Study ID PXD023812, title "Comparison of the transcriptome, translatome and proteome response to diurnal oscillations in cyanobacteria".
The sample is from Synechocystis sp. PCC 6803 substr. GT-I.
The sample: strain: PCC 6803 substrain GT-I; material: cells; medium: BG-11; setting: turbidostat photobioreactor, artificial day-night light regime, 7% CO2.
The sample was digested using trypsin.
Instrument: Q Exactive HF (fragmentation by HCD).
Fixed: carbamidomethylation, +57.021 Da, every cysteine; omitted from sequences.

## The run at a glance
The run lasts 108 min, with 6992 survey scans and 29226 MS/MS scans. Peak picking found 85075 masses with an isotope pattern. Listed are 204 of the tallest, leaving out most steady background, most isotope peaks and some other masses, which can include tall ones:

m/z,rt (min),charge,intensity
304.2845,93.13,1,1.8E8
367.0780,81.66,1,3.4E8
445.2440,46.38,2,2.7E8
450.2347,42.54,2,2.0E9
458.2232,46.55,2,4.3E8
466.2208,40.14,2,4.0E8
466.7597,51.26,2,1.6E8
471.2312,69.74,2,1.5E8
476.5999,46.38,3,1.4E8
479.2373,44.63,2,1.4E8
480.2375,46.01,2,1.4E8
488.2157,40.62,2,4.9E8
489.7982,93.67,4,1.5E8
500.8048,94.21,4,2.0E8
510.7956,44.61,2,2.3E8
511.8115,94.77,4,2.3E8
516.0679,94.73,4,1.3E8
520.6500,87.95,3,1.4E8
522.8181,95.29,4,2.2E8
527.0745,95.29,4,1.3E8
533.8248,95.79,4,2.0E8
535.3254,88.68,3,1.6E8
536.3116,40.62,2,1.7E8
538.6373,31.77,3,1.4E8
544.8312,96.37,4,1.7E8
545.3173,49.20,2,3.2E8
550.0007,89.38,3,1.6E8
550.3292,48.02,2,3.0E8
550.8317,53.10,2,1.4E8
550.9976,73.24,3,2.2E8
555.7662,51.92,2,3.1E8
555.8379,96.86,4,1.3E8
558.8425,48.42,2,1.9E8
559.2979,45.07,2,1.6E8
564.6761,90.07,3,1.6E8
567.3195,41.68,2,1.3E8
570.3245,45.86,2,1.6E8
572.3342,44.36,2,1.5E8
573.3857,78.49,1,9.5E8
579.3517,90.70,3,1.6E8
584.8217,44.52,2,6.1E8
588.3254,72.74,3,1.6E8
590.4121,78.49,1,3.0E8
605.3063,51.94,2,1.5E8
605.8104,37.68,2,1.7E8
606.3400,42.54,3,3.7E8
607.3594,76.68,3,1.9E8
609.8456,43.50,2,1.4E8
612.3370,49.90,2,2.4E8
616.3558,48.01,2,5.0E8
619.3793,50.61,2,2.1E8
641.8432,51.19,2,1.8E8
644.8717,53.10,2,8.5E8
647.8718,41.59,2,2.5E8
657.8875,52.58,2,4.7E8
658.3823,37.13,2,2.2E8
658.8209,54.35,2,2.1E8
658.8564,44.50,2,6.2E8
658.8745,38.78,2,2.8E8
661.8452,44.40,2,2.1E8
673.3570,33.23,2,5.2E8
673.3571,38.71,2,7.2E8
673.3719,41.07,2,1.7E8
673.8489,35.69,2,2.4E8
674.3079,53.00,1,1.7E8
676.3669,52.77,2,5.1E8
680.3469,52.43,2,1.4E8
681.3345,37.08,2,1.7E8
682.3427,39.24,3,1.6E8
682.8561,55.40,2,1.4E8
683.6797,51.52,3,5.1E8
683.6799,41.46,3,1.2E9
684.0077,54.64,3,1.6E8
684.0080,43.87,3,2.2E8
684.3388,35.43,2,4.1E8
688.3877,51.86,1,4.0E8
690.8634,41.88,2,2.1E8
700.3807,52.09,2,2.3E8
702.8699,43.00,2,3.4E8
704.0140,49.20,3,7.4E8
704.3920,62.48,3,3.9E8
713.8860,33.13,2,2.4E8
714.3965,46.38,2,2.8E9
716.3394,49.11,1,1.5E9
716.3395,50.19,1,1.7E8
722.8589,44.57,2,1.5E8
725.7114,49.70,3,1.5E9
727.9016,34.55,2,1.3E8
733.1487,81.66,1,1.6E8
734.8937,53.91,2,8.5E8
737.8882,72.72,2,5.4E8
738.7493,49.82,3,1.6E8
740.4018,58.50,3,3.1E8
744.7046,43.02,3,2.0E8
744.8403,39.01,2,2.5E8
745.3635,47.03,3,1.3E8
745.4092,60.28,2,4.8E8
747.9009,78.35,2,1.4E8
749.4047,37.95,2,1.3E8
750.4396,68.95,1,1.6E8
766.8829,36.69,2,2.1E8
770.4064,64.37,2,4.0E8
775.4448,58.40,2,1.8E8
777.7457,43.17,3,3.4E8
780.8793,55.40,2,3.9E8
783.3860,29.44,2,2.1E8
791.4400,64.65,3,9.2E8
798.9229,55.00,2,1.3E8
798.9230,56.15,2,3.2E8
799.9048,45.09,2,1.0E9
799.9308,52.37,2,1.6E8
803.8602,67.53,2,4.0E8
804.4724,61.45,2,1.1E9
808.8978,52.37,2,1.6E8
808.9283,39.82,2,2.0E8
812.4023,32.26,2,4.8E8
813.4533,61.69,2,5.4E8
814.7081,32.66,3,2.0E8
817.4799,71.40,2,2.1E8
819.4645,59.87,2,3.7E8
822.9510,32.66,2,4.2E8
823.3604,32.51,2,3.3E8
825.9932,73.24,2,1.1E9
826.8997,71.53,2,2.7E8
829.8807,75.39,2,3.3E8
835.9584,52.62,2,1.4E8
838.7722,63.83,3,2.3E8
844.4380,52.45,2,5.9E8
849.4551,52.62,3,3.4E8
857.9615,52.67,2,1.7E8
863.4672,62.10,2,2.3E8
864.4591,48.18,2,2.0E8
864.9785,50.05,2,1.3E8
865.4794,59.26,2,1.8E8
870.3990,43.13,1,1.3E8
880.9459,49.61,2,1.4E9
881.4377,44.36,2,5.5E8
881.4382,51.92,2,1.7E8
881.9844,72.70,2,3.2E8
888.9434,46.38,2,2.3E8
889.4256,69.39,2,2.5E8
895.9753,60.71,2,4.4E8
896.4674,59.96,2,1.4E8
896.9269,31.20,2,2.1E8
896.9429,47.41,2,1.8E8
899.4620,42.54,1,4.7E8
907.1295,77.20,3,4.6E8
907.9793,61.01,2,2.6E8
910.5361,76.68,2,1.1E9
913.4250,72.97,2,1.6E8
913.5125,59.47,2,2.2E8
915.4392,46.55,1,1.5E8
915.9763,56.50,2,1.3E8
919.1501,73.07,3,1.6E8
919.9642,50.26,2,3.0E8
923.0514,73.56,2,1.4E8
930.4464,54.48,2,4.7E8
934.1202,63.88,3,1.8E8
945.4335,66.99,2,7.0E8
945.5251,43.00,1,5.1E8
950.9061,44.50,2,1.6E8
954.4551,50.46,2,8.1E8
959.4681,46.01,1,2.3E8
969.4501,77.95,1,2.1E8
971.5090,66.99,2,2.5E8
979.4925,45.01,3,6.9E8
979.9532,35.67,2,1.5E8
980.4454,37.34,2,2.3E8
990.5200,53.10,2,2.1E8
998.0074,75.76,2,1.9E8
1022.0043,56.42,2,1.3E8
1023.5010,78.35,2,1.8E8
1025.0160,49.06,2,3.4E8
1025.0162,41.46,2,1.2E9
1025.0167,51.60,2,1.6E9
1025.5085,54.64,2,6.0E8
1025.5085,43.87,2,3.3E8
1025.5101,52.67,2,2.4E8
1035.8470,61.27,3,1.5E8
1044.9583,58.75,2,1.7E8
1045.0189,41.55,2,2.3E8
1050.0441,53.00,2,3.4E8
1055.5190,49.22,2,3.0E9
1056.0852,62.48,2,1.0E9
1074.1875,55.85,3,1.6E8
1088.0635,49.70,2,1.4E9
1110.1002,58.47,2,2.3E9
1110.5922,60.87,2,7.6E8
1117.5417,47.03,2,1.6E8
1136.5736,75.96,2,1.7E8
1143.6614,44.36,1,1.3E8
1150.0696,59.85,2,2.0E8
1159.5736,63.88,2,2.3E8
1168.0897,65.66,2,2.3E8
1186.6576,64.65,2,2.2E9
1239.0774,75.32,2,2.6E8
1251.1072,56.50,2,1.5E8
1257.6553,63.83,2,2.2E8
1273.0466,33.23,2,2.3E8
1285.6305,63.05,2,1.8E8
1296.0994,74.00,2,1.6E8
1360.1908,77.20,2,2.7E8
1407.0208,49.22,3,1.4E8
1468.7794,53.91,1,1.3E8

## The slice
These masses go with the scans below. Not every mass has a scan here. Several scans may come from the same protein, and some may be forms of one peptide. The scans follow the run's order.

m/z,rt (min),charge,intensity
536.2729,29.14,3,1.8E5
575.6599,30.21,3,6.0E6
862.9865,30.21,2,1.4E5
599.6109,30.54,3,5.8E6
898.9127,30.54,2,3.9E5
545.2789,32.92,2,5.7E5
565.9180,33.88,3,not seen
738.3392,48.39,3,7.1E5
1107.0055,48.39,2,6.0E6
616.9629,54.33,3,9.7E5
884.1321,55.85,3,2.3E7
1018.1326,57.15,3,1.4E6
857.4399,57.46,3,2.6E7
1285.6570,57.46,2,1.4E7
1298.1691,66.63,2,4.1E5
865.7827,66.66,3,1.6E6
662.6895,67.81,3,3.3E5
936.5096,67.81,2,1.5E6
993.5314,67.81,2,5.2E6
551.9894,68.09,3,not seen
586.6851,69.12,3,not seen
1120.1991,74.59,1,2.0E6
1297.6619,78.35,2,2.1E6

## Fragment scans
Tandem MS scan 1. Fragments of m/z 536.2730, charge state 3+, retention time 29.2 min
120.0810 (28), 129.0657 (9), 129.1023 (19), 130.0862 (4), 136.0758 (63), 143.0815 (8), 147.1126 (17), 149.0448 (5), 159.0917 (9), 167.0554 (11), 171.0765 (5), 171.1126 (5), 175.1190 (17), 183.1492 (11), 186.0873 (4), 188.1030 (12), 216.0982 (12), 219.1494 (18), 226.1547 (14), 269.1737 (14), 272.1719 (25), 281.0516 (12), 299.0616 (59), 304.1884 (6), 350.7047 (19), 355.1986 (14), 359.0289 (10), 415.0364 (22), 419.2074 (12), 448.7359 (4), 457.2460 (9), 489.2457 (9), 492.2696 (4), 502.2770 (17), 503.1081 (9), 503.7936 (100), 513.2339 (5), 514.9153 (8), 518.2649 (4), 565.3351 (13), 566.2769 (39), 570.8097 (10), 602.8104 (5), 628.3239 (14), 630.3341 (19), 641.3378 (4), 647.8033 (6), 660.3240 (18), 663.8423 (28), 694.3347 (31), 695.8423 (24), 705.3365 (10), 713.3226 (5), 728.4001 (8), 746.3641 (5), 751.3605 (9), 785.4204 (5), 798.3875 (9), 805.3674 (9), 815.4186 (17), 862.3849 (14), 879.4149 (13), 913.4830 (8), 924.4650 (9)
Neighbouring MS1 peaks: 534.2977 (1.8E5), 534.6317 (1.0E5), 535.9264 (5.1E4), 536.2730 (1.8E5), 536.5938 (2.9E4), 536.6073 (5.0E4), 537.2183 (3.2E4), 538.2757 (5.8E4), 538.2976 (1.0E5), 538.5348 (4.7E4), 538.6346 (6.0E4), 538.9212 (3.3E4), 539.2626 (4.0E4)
Call: PKEPIYGQQFM(+15.99)PR
Match confidence: firm
Explained peaks:
136.0758: immonium Y
566.2769: y4
694.3347: y5
120.0810: immonium F
272.1719: y2
630.3341: y5-CH4SO
502.2770: y4-CH4SO
175.1190: y1
815.4186: y7-CH4SO
355.1986: b3
226.1547: b2
862.3849: y7-NH3
879.4149: y7
565.3351: b5
419.2074: y3
457.2460: b8^2
805.3674: y6-NH3
728.4001: b6
913.4830: b8
785.4204: b7
513.2339: y8-NH3^2

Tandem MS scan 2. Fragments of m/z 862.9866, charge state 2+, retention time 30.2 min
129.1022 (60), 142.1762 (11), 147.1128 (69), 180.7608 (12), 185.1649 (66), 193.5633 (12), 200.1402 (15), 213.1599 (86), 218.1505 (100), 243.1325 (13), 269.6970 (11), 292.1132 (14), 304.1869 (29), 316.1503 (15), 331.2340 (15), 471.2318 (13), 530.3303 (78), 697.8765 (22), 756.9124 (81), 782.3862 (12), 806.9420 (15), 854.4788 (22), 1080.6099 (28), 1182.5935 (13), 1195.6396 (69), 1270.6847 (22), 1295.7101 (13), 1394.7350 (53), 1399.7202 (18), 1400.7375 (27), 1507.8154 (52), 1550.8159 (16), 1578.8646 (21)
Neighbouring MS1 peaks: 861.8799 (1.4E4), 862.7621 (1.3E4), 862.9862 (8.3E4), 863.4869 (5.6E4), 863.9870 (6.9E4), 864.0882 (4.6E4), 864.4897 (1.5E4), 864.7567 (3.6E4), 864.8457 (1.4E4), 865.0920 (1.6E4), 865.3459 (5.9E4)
Call: IVIENQQVRN(+0.98)GAAIAK
Match confidence: firm
Explained peaks:
218.1505: y2
213.1599: b2
756.9124: y14^2
530.3303: y6
147.1128: y1
1195.6396: b10
185.1649: a2
129.1022: y1-H2O
1394.7350: b13
1507.8154: b14
1080.6099: b9
854.4788: parent-NH3^2
1270.6847: y12
697.8765: b13^2
1578.8646: b15
1399.7202: y13
200.1402: y2-H2O
331.2340: y3
243.1325: int. IE

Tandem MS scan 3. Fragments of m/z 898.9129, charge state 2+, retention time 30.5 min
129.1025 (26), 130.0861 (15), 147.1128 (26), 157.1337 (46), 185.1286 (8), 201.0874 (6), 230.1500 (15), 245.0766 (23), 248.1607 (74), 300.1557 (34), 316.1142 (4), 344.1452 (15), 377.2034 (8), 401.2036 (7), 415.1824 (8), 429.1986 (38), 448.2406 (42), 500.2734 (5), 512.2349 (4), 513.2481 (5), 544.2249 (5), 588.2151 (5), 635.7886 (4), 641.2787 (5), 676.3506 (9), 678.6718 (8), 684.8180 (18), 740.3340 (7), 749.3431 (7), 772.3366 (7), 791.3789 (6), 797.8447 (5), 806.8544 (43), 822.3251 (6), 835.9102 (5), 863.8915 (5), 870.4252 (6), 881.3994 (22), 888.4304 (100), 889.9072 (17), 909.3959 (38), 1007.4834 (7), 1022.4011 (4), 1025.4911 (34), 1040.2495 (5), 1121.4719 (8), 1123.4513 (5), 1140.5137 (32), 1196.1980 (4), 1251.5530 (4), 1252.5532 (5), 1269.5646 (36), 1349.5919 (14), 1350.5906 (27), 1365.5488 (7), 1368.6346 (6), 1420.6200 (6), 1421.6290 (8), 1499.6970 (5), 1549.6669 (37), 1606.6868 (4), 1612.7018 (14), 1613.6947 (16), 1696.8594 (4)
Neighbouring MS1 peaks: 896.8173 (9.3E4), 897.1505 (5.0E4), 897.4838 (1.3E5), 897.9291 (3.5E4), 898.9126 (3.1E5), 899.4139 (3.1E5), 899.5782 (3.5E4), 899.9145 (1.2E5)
Call: AIDEVEDHPDLDAETK
Match confidence: firm
Explained peaks:
888.4304: y8
248.1607: y2
157.1337: a2
806.8544: y14^2
448.2406: y4
909.3959: b8
429.1986: b4
1549.6669: b14
1269.5646: y11
1025.4911: y9
300.1557: b3
1140.5137: y10
129.1025: y1-H2O
147.1128: y1
245.0766: int. DE
881.3994: a8
684.8180: y12^2
889.9072: parent-H2O^2
1613.6947: y14 isotope
344.1452: int. DEV
130.0861: y1-NH3
230.1500: y2-H2O
1612.7018: y14
1349.5919: b12
676.3506: y6
1421.6290: b13 isotope
185.1286: b2
415.1824: int. DLDA
377.2034: y3
1121.4719: b10
749.3431: y13^2
1007.4834: y9-H2O
772.3366: b7
401.2036: a4
740.3340: y13-H2O^2
1368.6346: y12
201.0874: int. AE
1420.6200: b13
791.3789: y7
870.4252: y8-H2O
641.2787: int. PDLDAE
797.8447: y14-H2O^2
1252.5532: y11-H2O isotope
513.2481: y9^2
1251.5530: y11-H2O
316.1142: int. DAE
512.2349: int. PDLDA

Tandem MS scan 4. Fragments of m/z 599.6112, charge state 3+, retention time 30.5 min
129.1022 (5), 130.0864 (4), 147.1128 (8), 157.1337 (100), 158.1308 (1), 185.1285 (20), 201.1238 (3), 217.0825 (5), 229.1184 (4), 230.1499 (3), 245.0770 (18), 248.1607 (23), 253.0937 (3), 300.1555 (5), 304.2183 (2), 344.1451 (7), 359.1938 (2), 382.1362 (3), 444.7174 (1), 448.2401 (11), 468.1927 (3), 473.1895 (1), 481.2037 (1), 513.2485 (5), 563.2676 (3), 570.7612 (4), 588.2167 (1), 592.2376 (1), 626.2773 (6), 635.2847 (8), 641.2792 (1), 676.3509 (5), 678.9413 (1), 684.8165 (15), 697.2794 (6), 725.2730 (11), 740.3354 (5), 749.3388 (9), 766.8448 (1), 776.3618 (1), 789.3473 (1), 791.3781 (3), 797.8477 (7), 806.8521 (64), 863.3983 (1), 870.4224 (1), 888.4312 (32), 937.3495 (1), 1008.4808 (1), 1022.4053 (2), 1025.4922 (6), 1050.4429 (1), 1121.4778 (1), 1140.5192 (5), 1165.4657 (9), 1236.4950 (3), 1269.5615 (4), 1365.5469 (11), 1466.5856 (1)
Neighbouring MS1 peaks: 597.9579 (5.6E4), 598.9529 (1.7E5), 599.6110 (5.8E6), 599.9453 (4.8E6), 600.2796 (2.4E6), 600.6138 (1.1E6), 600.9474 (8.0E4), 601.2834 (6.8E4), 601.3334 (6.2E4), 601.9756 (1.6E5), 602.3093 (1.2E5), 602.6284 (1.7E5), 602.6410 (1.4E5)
The same neutral mass as scan 3, at another charge and at about the same time. Recurring here: scan 3's y8, y9, y9^2, y10, y11, y12^2, y13^2 and y14^2.
Call: AIDEVEDHPDLDAETK
Match confidence: firm
Explained peaks:
157.1337: a2
806.8521: y14^2
888.4312: y8
248.1607: y2
185.1285: b2
245.0770: int. DE
684.8165: y12^2
448.2401: y4
749.3388: y13^2
147.1128: y1
635.2847: y11^2
344.1451: int. DEV
797.8477: y14-H2O^2
1025.4922: y9
626.2773: y11-H2O^2
129.1022: y1-H2O
217.0825: int. DE-CO
676.3509: y6
740.3354: y13-H2O^2
513.2485: y9^2
300.1555: b3
1140.5192: y10
229.1184: int. ID
130.0864: y1-NH3
1269.5615: y11
570.7612: y10^2
230.1499: y2-H2O
563.2676: y5
382.1362: int. EDH
253.0937: int. DH
201.1238: int. ID-CO
791.3781: y7
359.1938: y3-H2O
473.1895: int. DEVE
1121.4778: b10
641.2792: int. PDLDAE
444.7174: y8^2
863.3983: y15^2
870.4224: y8-H2O
481.2037: int. VEDH

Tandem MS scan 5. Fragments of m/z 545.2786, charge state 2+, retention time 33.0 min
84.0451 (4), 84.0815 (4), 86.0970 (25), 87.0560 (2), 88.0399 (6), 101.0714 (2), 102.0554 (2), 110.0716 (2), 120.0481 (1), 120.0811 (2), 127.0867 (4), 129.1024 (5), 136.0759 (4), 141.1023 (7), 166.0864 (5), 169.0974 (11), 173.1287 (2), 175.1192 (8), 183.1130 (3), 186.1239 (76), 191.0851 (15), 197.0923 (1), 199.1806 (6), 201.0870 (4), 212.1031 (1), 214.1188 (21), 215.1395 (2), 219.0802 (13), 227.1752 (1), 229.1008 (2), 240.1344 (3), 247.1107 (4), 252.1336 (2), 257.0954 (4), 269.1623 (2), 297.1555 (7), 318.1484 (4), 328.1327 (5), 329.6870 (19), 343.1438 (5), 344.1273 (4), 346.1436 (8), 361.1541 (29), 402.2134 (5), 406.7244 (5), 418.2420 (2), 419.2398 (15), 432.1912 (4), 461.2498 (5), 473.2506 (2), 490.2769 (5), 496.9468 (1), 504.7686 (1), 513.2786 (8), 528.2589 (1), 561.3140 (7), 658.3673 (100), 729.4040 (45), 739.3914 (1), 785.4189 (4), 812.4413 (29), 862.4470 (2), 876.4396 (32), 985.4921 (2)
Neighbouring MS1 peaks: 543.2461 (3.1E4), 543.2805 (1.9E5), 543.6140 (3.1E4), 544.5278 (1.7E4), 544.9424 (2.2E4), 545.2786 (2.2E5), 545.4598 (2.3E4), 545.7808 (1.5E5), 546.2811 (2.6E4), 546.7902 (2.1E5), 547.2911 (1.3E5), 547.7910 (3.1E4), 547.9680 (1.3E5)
Call: NVM(+15.99)APAAPFR
Match confidence: firm
Explained peaks:
658.3673: y6
186.1239: a2
729.4040: y7
876.4396: y8
812.4413: y8-CH4SO
361.1541: b3
214.1188: b2
329.6870: y6^2
419.2398: y3
191.0851: int. M(+15.99)A-CO
219.0802: int. M(+15.99)A
169.0974: int. AP
175.1192: y1
513.2786: parent-CH4SO^2
297.1555: b3-CH4SO
141.1023: int. AP-CO
561.3140: y5
343.1438: b3-H2O
490.2769: y4
402.2134: y3-NH3
432.1912: b4
247.1107: int. VM(+15.99)
344.1273: b3-NH3
318.1484: int. VM(+15.99)A
240.1344: int. APA
87.0560: a1
120.0811: immonium F
473.2506: y4-NH3
197.0923: b2-NH3

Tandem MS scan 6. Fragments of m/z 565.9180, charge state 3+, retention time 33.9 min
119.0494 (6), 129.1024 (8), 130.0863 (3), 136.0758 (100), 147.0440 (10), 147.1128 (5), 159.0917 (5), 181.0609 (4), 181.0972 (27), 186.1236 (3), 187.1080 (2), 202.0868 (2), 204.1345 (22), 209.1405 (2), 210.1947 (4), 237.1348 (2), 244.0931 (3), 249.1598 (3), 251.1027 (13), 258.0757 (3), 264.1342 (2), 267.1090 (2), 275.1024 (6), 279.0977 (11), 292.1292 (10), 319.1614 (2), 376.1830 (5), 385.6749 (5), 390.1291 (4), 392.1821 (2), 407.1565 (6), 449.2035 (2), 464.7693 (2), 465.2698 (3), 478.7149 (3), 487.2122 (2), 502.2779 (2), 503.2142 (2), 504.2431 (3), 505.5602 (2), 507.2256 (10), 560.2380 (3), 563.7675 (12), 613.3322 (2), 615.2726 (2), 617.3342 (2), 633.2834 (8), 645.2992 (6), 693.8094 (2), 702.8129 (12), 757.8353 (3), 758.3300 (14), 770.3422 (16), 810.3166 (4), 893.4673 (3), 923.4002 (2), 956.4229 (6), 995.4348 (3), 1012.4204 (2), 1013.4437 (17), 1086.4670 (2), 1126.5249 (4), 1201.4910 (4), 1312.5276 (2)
Call: YQDYLGWHEQGDGK
Match confidence: firm
Explained peaks:
136.0758: immonium Y
204.1345: y2
1013.4437: y9
770.3422: y7
758.3300: y13-NH3^2
251.1027: int. DY-CO
563.7675: y10^2
702.8129: y12^2
279.0977: int. DY
507.2256: y9^2
292.1292: b2
129.1024: y1-H2O
633.2834: y6
407.1565: b3
956.4229: y8
645.2992: y11^2
275.1024: b2-NH3
159.0917: immonium W
385.6749: y7^2
147.1128: y1
376.1830: y4
1126.5249: y10
390.1291: b3-NH3
757.8353: y13-H2O^2
504.2431: y5
244.0931: int. QD
130.0863: y1-NH3
186.1236: y2-H2O
478.7149: y8^2
995.4348: y9-H2O
560.2380: parent-NH3^3
449.2035: int. DYLG
487.2122: y5-NH3
615.2726: y6-H2O
693.8094: y12-H2O^2
392.1821: int. DYL
264.1342: a2
267.1090: int. HE
187.1080: y2-NH3
319.1614: y3

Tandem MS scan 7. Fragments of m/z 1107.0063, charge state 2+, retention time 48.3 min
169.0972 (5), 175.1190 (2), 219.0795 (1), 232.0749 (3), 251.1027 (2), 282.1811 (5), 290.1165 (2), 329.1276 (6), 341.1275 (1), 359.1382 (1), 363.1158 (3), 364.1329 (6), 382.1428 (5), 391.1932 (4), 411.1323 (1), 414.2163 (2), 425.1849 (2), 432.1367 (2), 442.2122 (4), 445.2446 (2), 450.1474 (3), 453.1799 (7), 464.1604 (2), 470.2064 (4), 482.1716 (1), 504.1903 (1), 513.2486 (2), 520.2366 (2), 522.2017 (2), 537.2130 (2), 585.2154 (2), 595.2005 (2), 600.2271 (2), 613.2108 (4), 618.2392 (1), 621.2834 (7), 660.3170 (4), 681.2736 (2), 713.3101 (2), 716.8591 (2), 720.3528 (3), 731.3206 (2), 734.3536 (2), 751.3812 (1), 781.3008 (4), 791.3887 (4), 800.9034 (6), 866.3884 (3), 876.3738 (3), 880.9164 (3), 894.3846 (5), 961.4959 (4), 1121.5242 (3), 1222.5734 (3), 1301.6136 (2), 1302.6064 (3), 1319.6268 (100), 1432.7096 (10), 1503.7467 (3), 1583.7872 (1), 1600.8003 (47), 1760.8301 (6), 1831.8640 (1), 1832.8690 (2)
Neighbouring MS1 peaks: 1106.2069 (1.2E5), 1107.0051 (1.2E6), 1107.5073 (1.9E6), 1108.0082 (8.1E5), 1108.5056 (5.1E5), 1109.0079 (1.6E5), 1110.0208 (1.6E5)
Call: YSMACPALPTCGLAVTESER
Match confidence: firm
Explained peaks:
1319.6268: y12
1600.8003: y15
1432.7096: y13
621.2834: y5
453.1799: b4
329.1276: int. ACP
364.1329: b3-H2O
1760.8301: y16
800.9034: y15^2
894.3846: b8
282.1811: int. PAL
382.1428: b3
169.0972: int. PA
791.3887: y7
660.3170: y12^2
613.2108: b5
442.2122: int. CPAL
961.4959: y9
391.1932: y3
781.3008: b7
1503.7467: y14
866.3884: a8
1121.5242: y10
232.0749: int. AC
876.3738: b8-H2O
720.3528: y6
363.1158: int. MAC
450.1474: int. SMAC
1222.5734: y11
1302.6064: y12-NH3
880.9164: y16^2
290.1165: int. SMA
425.1849: a4
251.1027: b2
175.1190: y1
585.2154: a5
1301.6136: y12-H2O
595.2005: b5-H2O
716.8591: y13^2
520.2366: y4
1832.8690: y17 isotope
359.1382: int. PTC
1831.8640: y17
219.0795: int. SM
341.1275: int. PTC-H2O

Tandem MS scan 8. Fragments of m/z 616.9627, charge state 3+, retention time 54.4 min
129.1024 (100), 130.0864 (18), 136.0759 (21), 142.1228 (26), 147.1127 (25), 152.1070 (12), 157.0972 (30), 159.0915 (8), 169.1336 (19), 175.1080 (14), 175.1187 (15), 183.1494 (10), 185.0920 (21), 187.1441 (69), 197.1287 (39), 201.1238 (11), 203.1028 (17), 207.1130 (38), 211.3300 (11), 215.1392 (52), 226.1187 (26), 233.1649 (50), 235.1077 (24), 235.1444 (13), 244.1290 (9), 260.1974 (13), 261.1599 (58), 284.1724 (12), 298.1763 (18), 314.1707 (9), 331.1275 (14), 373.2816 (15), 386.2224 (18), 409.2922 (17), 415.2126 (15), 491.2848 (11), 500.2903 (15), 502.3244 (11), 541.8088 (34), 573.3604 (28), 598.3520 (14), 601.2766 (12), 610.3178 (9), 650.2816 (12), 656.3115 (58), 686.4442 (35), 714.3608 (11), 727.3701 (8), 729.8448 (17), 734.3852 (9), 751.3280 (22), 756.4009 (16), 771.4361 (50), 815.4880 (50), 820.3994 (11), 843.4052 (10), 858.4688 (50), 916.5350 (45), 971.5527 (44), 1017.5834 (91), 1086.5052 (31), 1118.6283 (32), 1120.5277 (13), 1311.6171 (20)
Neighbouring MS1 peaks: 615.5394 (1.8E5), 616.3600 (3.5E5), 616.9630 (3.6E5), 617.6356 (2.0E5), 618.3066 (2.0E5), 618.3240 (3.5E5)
Call: GVSFFPQGWELADMHK
Match confidence: firm
Explained peaks:
129.1024: a2
656.3115: y11^2
1086.5052: y9
157.0972: b2
226.1187: b3-H2O
147.1127: y1
1311.6171: y11
130.0864: y1-NH3
729.8448: y12^2
415.2126: y3
601.2766: y5
284.1724: y2
820.3994: b8
714.3608: y6
843.4052: y7
244.1290: b3
314.1707: int. ELA
159.0915: immonium W

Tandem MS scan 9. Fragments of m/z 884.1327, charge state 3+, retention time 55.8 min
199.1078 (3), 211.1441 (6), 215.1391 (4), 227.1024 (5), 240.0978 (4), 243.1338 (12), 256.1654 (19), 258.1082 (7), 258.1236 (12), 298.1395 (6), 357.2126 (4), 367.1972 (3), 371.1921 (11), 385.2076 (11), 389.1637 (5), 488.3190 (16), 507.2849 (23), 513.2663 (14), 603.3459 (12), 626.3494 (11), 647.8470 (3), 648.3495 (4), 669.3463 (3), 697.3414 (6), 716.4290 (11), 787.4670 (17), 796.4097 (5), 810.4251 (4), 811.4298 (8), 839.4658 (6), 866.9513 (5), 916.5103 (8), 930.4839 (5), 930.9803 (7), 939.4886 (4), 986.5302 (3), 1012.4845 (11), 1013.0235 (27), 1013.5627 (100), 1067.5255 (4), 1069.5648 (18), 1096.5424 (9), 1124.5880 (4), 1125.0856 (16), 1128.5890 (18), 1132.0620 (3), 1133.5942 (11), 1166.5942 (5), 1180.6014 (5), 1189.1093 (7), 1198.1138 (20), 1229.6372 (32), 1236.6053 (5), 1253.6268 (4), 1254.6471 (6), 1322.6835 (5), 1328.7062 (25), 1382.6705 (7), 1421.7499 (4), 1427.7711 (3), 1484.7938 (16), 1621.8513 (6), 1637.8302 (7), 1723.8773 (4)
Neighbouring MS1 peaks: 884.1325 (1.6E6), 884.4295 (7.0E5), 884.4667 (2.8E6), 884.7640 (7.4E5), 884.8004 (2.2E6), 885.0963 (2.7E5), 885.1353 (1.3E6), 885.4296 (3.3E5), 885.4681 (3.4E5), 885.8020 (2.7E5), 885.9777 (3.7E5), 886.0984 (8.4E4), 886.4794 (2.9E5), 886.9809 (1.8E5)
Call: AAIEQIFQQHGVVTDPEAIDTLVR
Match confidence: firm
Explained peaks:
1013.5627: y9
1229.6372: y11
1013.0235: y18^2
1328.7062: y12
507.2849: y9^2
1198.1138: y21^2
256.1654: b3
1069.5648: y19^2
1128.5890: y10
787.4670: y7
1125.0856: y20-NH3^2
1484.7938: y14
488.3190: y4
513.2663: b5
603.3459: y5
243.1338: int. IE
371.1921: int. IEQ
1133.5942: y20^2
716.4290: y6
626.3494: b6
385.2076: b4
811.4298: y15^2
916.5103: y8
258.1082: int. EQ
930.9803: y17-NH3^2
1637.8302: b15
1189.1093: b22^2
1621.8513: y15
1254.6471: y22^2
298.1395: int. PEA
1180.6014: b22-NH3^2
1322.6835: b12
227.1024: int. PE
866.9513: y16-NH3^2
1166.5942: b10
930.4839: y17-H2O^2
939.4886: y17^2
240.0978: int. EQ-H2O
357.2126: a4
215.1391: int. TL
1421.7499: b13
1124.5880: y20-H2O^2
199.1078: int. PE-CO
367.1972: b4-H2O
1427.7711: y13
Another precursor seems to contribute: AWMAPQDQPHENFIFPEEVLPR (3+, m/z 884.43): b2 258.1236, b3 389.1637, y7 839.4658, y8 986.5302, y14 1723.8773

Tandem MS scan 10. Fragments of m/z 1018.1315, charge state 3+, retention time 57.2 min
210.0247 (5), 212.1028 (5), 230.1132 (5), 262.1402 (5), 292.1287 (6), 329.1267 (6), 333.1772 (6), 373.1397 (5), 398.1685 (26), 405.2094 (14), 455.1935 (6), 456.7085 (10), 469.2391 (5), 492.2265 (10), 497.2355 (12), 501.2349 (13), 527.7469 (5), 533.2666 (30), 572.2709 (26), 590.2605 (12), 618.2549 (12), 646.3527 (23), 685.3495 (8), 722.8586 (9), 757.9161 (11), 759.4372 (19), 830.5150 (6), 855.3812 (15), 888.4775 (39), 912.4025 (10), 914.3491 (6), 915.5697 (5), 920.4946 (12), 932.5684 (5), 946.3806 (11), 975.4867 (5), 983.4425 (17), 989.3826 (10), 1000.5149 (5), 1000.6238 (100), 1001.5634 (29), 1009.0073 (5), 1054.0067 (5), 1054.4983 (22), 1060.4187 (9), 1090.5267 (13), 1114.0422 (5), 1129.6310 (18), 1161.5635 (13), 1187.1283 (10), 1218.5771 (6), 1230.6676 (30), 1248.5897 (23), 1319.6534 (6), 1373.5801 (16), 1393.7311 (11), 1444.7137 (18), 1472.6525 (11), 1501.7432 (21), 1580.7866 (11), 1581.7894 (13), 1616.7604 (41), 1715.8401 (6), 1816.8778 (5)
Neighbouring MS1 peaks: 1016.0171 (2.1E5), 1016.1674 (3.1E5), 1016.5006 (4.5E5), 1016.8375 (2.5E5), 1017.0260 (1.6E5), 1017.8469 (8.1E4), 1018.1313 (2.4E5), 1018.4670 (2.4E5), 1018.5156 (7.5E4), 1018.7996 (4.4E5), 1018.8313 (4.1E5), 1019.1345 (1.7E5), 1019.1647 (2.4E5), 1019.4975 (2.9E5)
Call: YSFGYPACPNMQDQYTQLELLQTER
Match confidence: firm
Explained peaks:
888.4775: y7
533.2666: y4
1230.6676: y10
1001.5634: y8
398.1685: b3
646.3527: y5
759.4372: y6
1129.6310: y9
405.2094: y3
590.2605: a5
618.2549: b5
1393.7311: y11
946.3806: b8
329.1267: int. PAC
292.1287: int. SFG
455.1935: b4
1054.0067: y17^2

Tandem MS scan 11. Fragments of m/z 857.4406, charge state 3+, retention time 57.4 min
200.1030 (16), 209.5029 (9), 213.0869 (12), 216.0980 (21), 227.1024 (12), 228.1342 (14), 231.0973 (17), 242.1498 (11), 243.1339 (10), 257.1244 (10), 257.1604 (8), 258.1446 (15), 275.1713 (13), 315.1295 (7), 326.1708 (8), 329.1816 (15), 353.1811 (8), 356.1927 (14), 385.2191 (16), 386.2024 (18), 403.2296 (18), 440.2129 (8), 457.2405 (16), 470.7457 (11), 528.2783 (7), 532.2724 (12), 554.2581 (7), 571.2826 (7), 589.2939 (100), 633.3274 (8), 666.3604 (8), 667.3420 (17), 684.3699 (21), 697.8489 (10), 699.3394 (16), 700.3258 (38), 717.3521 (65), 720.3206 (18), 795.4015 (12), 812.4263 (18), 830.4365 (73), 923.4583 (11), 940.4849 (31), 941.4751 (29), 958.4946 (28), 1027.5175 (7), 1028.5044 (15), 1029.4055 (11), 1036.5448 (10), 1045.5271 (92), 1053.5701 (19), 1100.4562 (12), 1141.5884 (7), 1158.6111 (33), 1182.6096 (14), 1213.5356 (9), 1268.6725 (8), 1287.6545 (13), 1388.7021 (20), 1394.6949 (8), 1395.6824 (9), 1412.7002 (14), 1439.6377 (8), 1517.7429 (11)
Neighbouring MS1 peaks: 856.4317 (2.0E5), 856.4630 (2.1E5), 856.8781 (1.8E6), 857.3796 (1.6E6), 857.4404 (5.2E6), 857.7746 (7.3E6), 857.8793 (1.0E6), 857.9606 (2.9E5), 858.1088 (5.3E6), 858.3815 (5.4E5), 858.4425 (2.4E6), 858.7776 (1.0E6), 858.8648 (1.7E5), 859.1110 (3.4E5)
Call: GVAQTNIQQLETELSQLQGEQQK
Match confidence: firm
Explained peaks:
589.2939: y5
1045.5271: y9
830.4365: y7
717.3521: y6
700.3258: y6-NH3
1158.6111: y10
940.4849: b9
941.4751: y8-NH3
958.4946: y8
684.3699: b7
216.0980: int. TN
1388.7021: y12
1053.5701: b10
403.2296: y3
386.2024: y3-NH3
812.4263: b8
667.3420: b7-NH3
231.0973: int. ET
699.3394: y6-H2O
457.2405: b5
385.2191: y3-H2O
200.1030: int. AQ
1028.5044: y9-NH3
258.1446: y2-NH3
329.1816: int. TNI
356.1927: b4
1182.6096: b11
228.1342: b3
1412.7002: b13
275.1713: y2
1287.6545: y11
213.0869: int. ET-H2O
795.4015: b8-NH3
532.2724: y4
470.7457: y8-H2O^2
1517.7429: y13
242.1498: int. IQ
923.4583: b9-NH3
243.1339: int. LE
257.1244: int. QQ
1036.5448: b10-NH3
1395.6824: b13-NH3
1394.6949: b13-H2O
440.2129: b5-NH3
257.1604: y2-H2O
666.3604: b7-H2O
1141.5884: y10-NH3
571.2826: b6
1027.5175: y9-H2O
315.1295: int. QGE
554.2581: b6-NH3

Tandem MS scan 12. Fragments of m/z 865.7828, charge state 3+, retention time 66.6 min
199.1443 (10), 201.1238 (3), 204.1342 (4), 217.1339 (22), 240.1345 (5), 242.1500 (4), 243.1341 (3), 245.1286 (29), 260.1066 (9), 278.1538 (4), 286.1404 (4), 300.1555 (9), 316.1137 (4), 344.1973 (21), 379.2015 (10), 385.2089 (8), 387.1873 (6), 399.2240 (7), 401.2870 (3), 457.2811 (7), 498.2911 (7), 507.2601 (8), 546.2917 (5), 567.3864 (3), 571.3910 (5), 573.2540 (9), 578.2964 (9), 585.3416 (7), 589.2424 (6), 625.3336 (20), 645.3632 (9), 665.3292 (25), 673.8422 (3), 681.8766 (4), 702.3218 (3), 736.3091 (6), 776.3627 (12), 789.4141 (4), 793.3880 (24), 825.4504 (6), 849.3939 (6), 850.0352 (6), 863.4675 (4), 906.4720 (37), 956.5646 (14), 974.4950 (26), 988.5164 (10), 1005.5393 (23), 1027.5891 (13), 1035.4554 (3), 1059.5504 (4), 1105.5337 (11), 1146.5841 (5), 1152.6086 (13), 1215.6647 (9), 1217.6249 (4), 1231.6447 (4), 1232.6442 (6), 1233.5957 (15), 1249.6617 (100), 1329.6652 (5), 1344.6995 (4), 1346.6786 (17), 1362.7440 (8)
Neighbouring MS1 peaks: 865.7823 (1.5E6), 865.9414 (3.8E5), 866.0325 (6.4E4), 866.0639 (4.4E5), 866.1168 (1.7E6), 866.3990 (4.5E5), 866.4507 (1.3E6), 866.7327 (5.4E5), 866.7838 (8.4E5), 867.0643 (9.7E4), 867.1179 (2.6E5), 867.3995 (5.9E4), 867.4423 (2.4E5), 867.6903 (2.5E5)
Call: VVGELFGSGQMQLPFVLQSAQTMK
Match confidence: firm
Explained peaks:
1249.6617: y11
906.4720: y8
245.1286: y4-H2O^2
974.4950: b10
665.3292: y6
793.3880: y7
1005.5393: y9
344.1973: int. PFV
625.3336: y11^2
1346.6786: b13
1233.5957: b12
1152.6086: y10
776.3627: y7-NH3
1105.5337: b11
379.2015: y3
988.5164: y9-NH3
199.1443: b2
645.3632: b6
260.1066: int. QM
578.2964: y5
1362.7440: y12
507.2601: y4
385.2089: b4
399.2240: int. VGEL
457.2811: int. LPFV
585.3416: int. PFVLQ
498.2911: b5
1232.6442: y11-NH3
681.8766: y12^2
286.1404: int. VGE
242.1500: int. QL
278.1538: y2
1231.6447: y11-H2O
789.4141: b8
243.1341: int. EL
Another precursor seems to contribute: EVASGLM(+15.99)SSDDAAEASAYFDFVIGK (3+, m/z 866.06): y2 204.1342, b3 300.1555, b4 387.1873, y7 825.4504, y9 1059.5504, y10 1146.5841, y11 1217.6249

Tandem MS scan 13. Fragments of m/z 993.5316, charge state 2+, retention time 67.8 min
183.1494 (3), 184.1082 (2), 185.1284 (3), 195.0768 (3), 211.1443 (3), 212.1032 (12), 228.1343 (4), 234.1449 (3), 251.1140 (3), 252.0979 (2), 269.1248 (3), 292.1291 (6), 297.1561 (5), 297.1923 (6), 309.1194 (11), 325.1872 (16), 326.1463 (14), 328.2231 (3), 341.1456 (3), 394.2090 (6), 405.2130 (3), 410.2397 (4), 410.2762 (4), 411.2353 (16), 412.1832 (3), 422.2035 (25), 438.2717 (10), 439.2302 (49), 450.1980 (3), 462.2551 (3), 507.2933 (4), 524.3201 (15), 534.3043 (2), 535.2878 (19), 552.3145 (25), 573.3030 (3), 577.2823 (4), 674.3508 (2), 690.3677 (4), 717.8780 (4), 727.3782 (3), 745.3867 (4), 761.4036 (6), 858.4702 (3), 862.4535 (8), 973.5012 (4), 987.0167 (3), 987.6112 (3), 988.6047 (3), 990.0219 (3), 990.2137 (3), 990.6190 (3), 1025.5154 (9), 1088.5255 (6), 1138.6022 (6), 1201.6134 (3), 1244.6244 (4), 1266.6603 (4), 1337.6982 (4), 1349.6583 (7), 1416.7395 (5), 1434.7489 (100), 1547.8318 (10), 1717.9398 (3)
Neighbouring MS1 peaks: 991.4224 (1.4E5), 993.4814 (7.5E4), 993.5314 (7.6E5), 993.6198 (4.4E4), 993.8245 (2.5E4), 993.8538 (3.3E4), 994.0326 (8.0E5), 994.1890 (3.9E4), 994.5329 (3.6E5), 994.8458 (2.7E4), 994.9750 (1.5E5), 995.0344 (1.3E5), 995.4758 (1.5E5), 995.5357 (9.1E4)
Call: NPGGLIPAQLYTALDDLSK
Match confidence: firm
Explained peaks:
1434.7489: y13
439.2302: b5
422.2035: b5-NH3
552.3145: b6
535.2878: b6-NH3
411.2353: a5
325.1872: int. PGGL
524.3201: a6
326.1463: b4
212.1032: b2
309.1194: b4-NH3
438.2717: int. PGGLI
1547.8318: y14
1025.5154: y9
862.4535: y8
761.4036: y7
1138.6022: y10
297.1561: int. PAQ
1416.7395: y13-H2O
410.2397: int. IPAQ
690.3677: y6
228.1343: int. GGL
717.8780: y13^2
1337.6982: y12
577.2823: y5
1266.6603: y11
573.3030: int. PAQLY
234.1449: y2
251.1140: b3-H2O
1717.9398: y16
185.1284: int. AL
462.2551: y4
211.1443: int. IP
183.1494: int. IP-CO
195.0768: b2-NH3
269.1248: b3
405.2130: int. QLY
252.0979: b3-NH3
534.3043: b6-H2O
184.1082: a2
674.3508: int. PAQLYT

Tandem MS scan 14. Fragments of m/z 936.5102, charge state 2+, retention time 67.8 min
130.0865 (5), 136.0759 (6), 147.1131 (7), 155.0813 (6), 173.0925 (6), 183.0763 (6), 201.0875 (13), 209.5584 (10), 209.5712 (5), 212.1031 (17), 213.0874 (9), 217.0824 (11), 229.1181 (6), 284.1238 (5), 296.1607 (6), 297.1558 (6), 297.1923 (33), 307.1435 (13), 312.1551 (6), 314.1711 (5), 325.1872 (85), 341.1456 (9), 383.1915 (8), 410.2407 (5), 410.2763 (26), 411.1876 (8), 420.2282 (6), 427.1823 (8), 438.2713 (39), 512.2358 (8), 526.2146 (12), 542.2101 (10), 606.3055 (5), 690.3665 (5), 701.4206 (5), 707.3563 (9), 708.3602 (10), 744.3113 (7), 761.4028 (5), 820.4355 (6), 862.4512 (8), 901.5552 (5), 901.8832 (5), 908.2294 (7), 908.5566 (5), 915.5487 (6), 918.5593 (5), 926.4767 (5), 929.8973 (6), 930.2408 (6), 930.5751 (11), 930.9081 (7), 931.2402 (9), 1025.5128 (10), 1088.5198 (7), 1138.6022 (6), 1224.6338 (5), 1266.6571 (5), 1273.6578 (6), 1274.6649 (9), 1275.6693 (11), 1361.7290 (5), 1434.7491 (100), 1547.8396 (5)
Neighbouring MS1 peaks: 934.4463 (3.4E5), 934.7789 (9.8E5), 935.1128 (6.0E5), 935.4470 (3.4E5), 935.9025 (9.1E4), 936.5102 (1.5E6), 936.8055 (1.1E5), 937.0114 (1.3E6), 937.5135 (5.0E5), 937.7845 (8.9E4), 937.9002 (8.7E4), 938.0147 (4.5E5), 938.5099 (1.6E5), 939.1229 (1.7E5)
Against scan 13, the neutral mass is about 114.04 Da lighter. The two peak together, so the shorter may have broken off the longer in the ion source. Shared peaks include that scan's y6, y7, y8, y9, y10, y11, y13 and y14. Shifted by that mass: scan 13's b3 to 155.0813 (b2 here), b4 to 212.1031 (b3 here), b5 to 325.1872 (b4 here), b6 to 438.2713 (b5 here).
Call: PGGLIPAQLYTALDDLSK
Match confidence: firm
Explained peaks:
1434.7491: y13
325.1872: b4
438.2713: b5
297.1923: a4
410.2763: a5
212.1031: b3
1025.5128: y9
862.4512: y8
147.1131: y1
1138.6022: y10
229.1181: int. LD
173.0925: int. TA
155.0813: b2
297.1558: int. PAQ
136.0759: immonium Y
1547.8396: y14
410.2407: int. IPAQ
761.4028: y7
1266.6571: y11
690.3665: y6
130.0865: y1-NH3

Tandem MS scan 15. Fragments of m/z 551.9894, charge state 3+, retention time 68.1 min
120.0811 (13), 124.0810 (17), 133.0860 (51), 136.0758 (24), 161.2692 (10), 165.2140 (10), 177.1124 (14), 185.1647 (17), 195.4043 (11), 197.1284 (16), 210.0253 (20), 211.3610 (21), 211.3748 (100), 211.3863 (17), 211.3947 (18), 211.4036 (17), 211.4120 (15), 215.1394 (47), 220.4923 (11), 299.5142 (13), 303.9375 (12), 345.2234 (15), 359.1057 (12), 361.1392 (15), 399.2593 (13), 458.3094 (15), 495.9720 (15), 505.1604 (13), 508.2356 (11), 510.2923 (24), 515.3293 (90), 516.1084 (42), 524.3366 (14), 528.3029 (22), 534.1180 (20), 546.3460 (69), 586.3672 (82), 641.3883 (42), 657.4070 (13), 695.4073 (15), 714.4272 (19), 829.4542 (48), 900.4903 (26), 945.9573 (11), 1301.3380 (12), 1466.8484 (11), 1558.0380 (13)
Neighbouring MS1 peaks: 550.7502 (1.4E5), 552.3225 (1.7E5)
Call: ELITALIAN(+0.98)GAAGLVAR
Match confidence: good
Explained peaks:
515.3293: y5
586.3672: y6
829.4542: y9
215.1394: a2
641.3883: b6
900.4903: y10
510.2923: b5-H2O
528.3029: b5
714.4272: y8
458.3094: y4
345.2234: y3
399.2593: int. LITA
657.4070: y7

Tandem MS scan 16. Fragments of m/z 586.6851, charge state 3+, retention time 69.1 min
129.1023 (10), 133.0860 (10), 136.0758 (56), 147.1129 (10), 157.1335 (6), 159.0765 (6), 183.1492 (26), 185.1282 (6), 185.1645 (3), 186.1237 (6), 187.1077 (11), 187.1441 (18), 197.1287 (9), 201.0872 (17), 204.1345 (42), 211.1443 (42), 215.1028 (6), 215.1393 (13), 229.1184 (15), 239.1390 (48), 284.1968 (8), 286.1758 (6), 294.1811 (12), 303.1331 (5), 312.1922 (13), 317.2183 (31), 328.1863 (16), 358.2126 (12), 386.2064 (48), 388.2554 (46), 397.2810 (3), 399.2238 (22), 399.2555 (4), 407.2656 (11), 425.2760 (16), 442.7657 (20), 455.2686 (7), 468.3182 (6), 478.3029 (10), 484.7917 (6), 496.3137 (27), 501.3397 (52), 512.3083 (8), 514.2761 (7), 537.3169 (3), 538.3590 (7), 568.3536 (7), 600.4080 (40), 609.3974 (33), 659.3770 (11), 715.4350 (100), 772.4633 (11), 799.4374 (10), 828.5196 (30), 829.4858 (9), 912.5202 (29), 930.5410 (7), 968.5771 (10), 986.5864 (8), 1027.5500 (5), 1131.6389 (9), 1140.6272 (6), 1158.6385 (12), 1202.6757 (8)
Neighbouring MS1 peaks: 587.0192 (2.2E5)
Call: IPLTLAYGTLDVLALGK
Match confidence: good
Explained peaks:
715.4350: y7
136.0758: immonium Y
501.3397: y5
388.2554: y4
204.1345: y2
211.1443: b2
600.4080: y6
609.3974: b6
317.2183: y3
828.5196: y8
912.5202: b9-H2O
496.3137: int. PLTLA
183.1492: a2
399.2238: int. DVLA
187.1441: int. LT-CO
328.1863: int. LDV
425.2760: b4
229.1184: int. LD
215.1393: int. LT
312.1922: int. PLT
1158.6385: b11
294.1811: int. PLT-H2O
772.4633: b7
659.3770: int. PLTLAY
187.1077: y2-NH3
407.2656: b4-H2O
968.5771: y10-H2O
129.1023: y1-H2O
147.1129: y1
829.4858: b8
1131.6389: y11-H2O
197.1287: int. LT-H2O
1202.6757: y12-H2O
284.1968: int. VLA
986.5864: y10
538.3590: b5
484.7917: y10-H2O^2
186.1237: y2-H2O
185.1282: int. LA
286.1758: int. TLA
157.1335: int. LA-CO
215.1028: int. DV
159.0765: int. GT
1140.6272: b11-H2O
397.2810: a4

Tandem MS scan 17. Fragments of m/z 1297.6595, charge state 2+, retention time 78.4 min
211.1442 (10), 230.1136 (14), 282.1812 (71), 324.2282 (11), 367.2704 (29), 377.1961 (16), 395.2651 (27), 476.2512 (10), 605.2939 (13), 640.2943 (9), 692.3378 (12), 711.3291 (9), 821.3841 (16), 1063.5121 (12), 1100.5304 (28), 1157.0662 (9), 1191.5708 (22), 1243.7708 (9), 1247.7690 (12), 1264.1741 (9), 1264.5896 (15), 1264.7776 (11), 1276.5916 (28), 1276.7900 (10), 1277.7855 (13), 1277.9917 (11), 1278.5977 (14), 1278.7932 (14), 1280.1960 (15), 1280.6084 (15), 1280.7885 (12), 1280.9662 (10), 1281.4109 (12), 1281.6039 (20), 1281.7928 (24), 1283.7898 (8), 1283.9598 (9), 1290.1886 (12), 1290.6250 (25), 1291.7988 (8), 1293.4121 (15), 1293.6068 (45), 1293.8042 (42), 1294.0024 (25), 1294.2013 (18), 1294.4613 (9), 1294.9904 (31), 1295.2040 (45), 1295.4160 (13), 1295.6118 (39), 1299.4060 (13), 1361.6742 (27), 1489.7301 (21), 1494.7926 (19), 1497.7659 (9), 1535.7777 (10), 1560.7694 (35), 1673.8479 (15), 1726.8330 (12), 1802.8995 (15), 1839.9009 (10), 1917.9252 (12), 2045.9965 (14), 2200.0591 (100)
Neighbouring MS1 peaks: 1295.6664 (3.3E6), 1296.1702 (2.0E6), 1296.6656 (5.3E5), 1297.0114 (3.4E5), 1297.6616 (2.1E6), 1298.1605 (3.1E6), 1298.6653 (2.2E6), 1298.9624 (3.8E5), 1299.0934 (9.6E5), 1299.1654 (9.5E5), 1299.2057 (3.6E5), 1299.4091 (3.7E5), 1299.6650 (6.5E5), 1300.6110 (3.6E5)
Call: EPLATELLNDANYFTDDAVQILK isolated at M+1
Match confidence: tentative
Explained peaks:
1264.5896: b12-NH3
1726.8330: y15
1839.9009: y16
1497.7659: y13

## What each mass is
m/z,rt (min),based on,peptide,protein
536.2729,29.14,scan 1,PKEPIYGQQFM(+15.99)PR,sir
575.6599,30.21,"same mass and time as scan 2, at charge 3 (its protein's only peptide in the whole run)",IVIENQQVRN(+0.98)GAAIAK,sll0103 (rests on one peptide)
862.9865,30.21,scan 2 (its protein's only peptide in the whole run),IVIENQQVRN(+0.98)GAAIAK,sll0103 (rests on one peptide)
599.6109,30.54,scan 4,AIDEVEDHPDLDAETK,Sll0513 protein (Q55474)
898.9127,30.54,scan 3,AIDEVEDHPDLDAETK,Sll0513 protein (Q55474)
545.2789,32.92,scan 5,NVM(+15.99)APAAPFR,sir
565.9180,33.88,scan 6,YQDYLGWHEQGDGK,sir
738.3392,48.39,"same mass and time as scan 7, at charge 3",YSMACPALPTCGLAVTESER,sir
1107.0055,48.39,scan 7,YSMACPALPTCGLAVTESER,sir
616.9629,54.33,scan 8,GVSFFPQGWELADMHK,Sll0513 protein (Q55474)
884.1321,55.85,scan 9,AAIEQIFQQHGVVTDPEAIDTLVR,sir
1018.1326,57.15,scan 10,YSFGYPACPNMQDQYTQLELLQTER,metH
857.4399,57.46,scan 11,GVAQTNIQQLETELSQLQGEQQK,Slr1275 protein (P74187)
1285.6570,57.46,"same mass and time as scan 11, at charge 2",GVAQTNIQQLETELSQLQGEQQK,Slr1275 protein (P74187)
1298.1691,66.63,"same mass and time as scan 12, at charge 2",VVGELFGSGQMQLPFVLQSAQTMK,metH
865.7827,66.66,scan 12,VVGELFGSGQMQLPFVLQSAQTMK,metH
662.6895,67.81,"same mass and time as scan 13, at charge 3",NPGGLIPAQLYTALDDLSK,sir
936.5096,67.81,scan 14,PGGLIPAQLYTALDDLSK,sir
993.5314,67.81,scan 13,NPGGLIPAQLYTALDDLSK,sir
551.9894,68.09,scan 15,ELITALIAN(+0.98)GAAGLVAR,Slr1275 protein (P74187)
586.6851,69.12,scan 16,IPLTLAYGTLDVLALGK,Sll0513 protein (Q55474)
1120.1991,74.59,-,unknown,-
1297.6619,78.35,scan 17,EPLATELLNDANYFTDDAVQILK isolated at M+1 (uncertain),"sir, if the peptide is right"

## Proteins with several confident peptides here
- Scans 1, 5, 6, 7, 9, 13 and 14: 7 peptides of Sulfite reductase [ferredoxin] (sir, P72854). These scans cover residues 78-96, 145-154, 215-227, 356-369 and 423-466 of its 635 residues. Scan 17 may belong here too.
- Scans 3, 4, 8 and 16: 3 peptides of Sll0513 protein (sll0513, Q55474). These scans cover residues 48-63, 201-216 and 243-259 of its 277 residues.
- Scans 10 and 12: 2 peptides of Methionine synthase (metH, Q55786). These scans cover residues 681-704 and 1139-1163 of its 1195 residues.
- Scans 11 and 15: 2 peptides of Slr1275 protein (slr1275, P74187). These scans cover residues 64-86 and 228-244 of its 284 residues.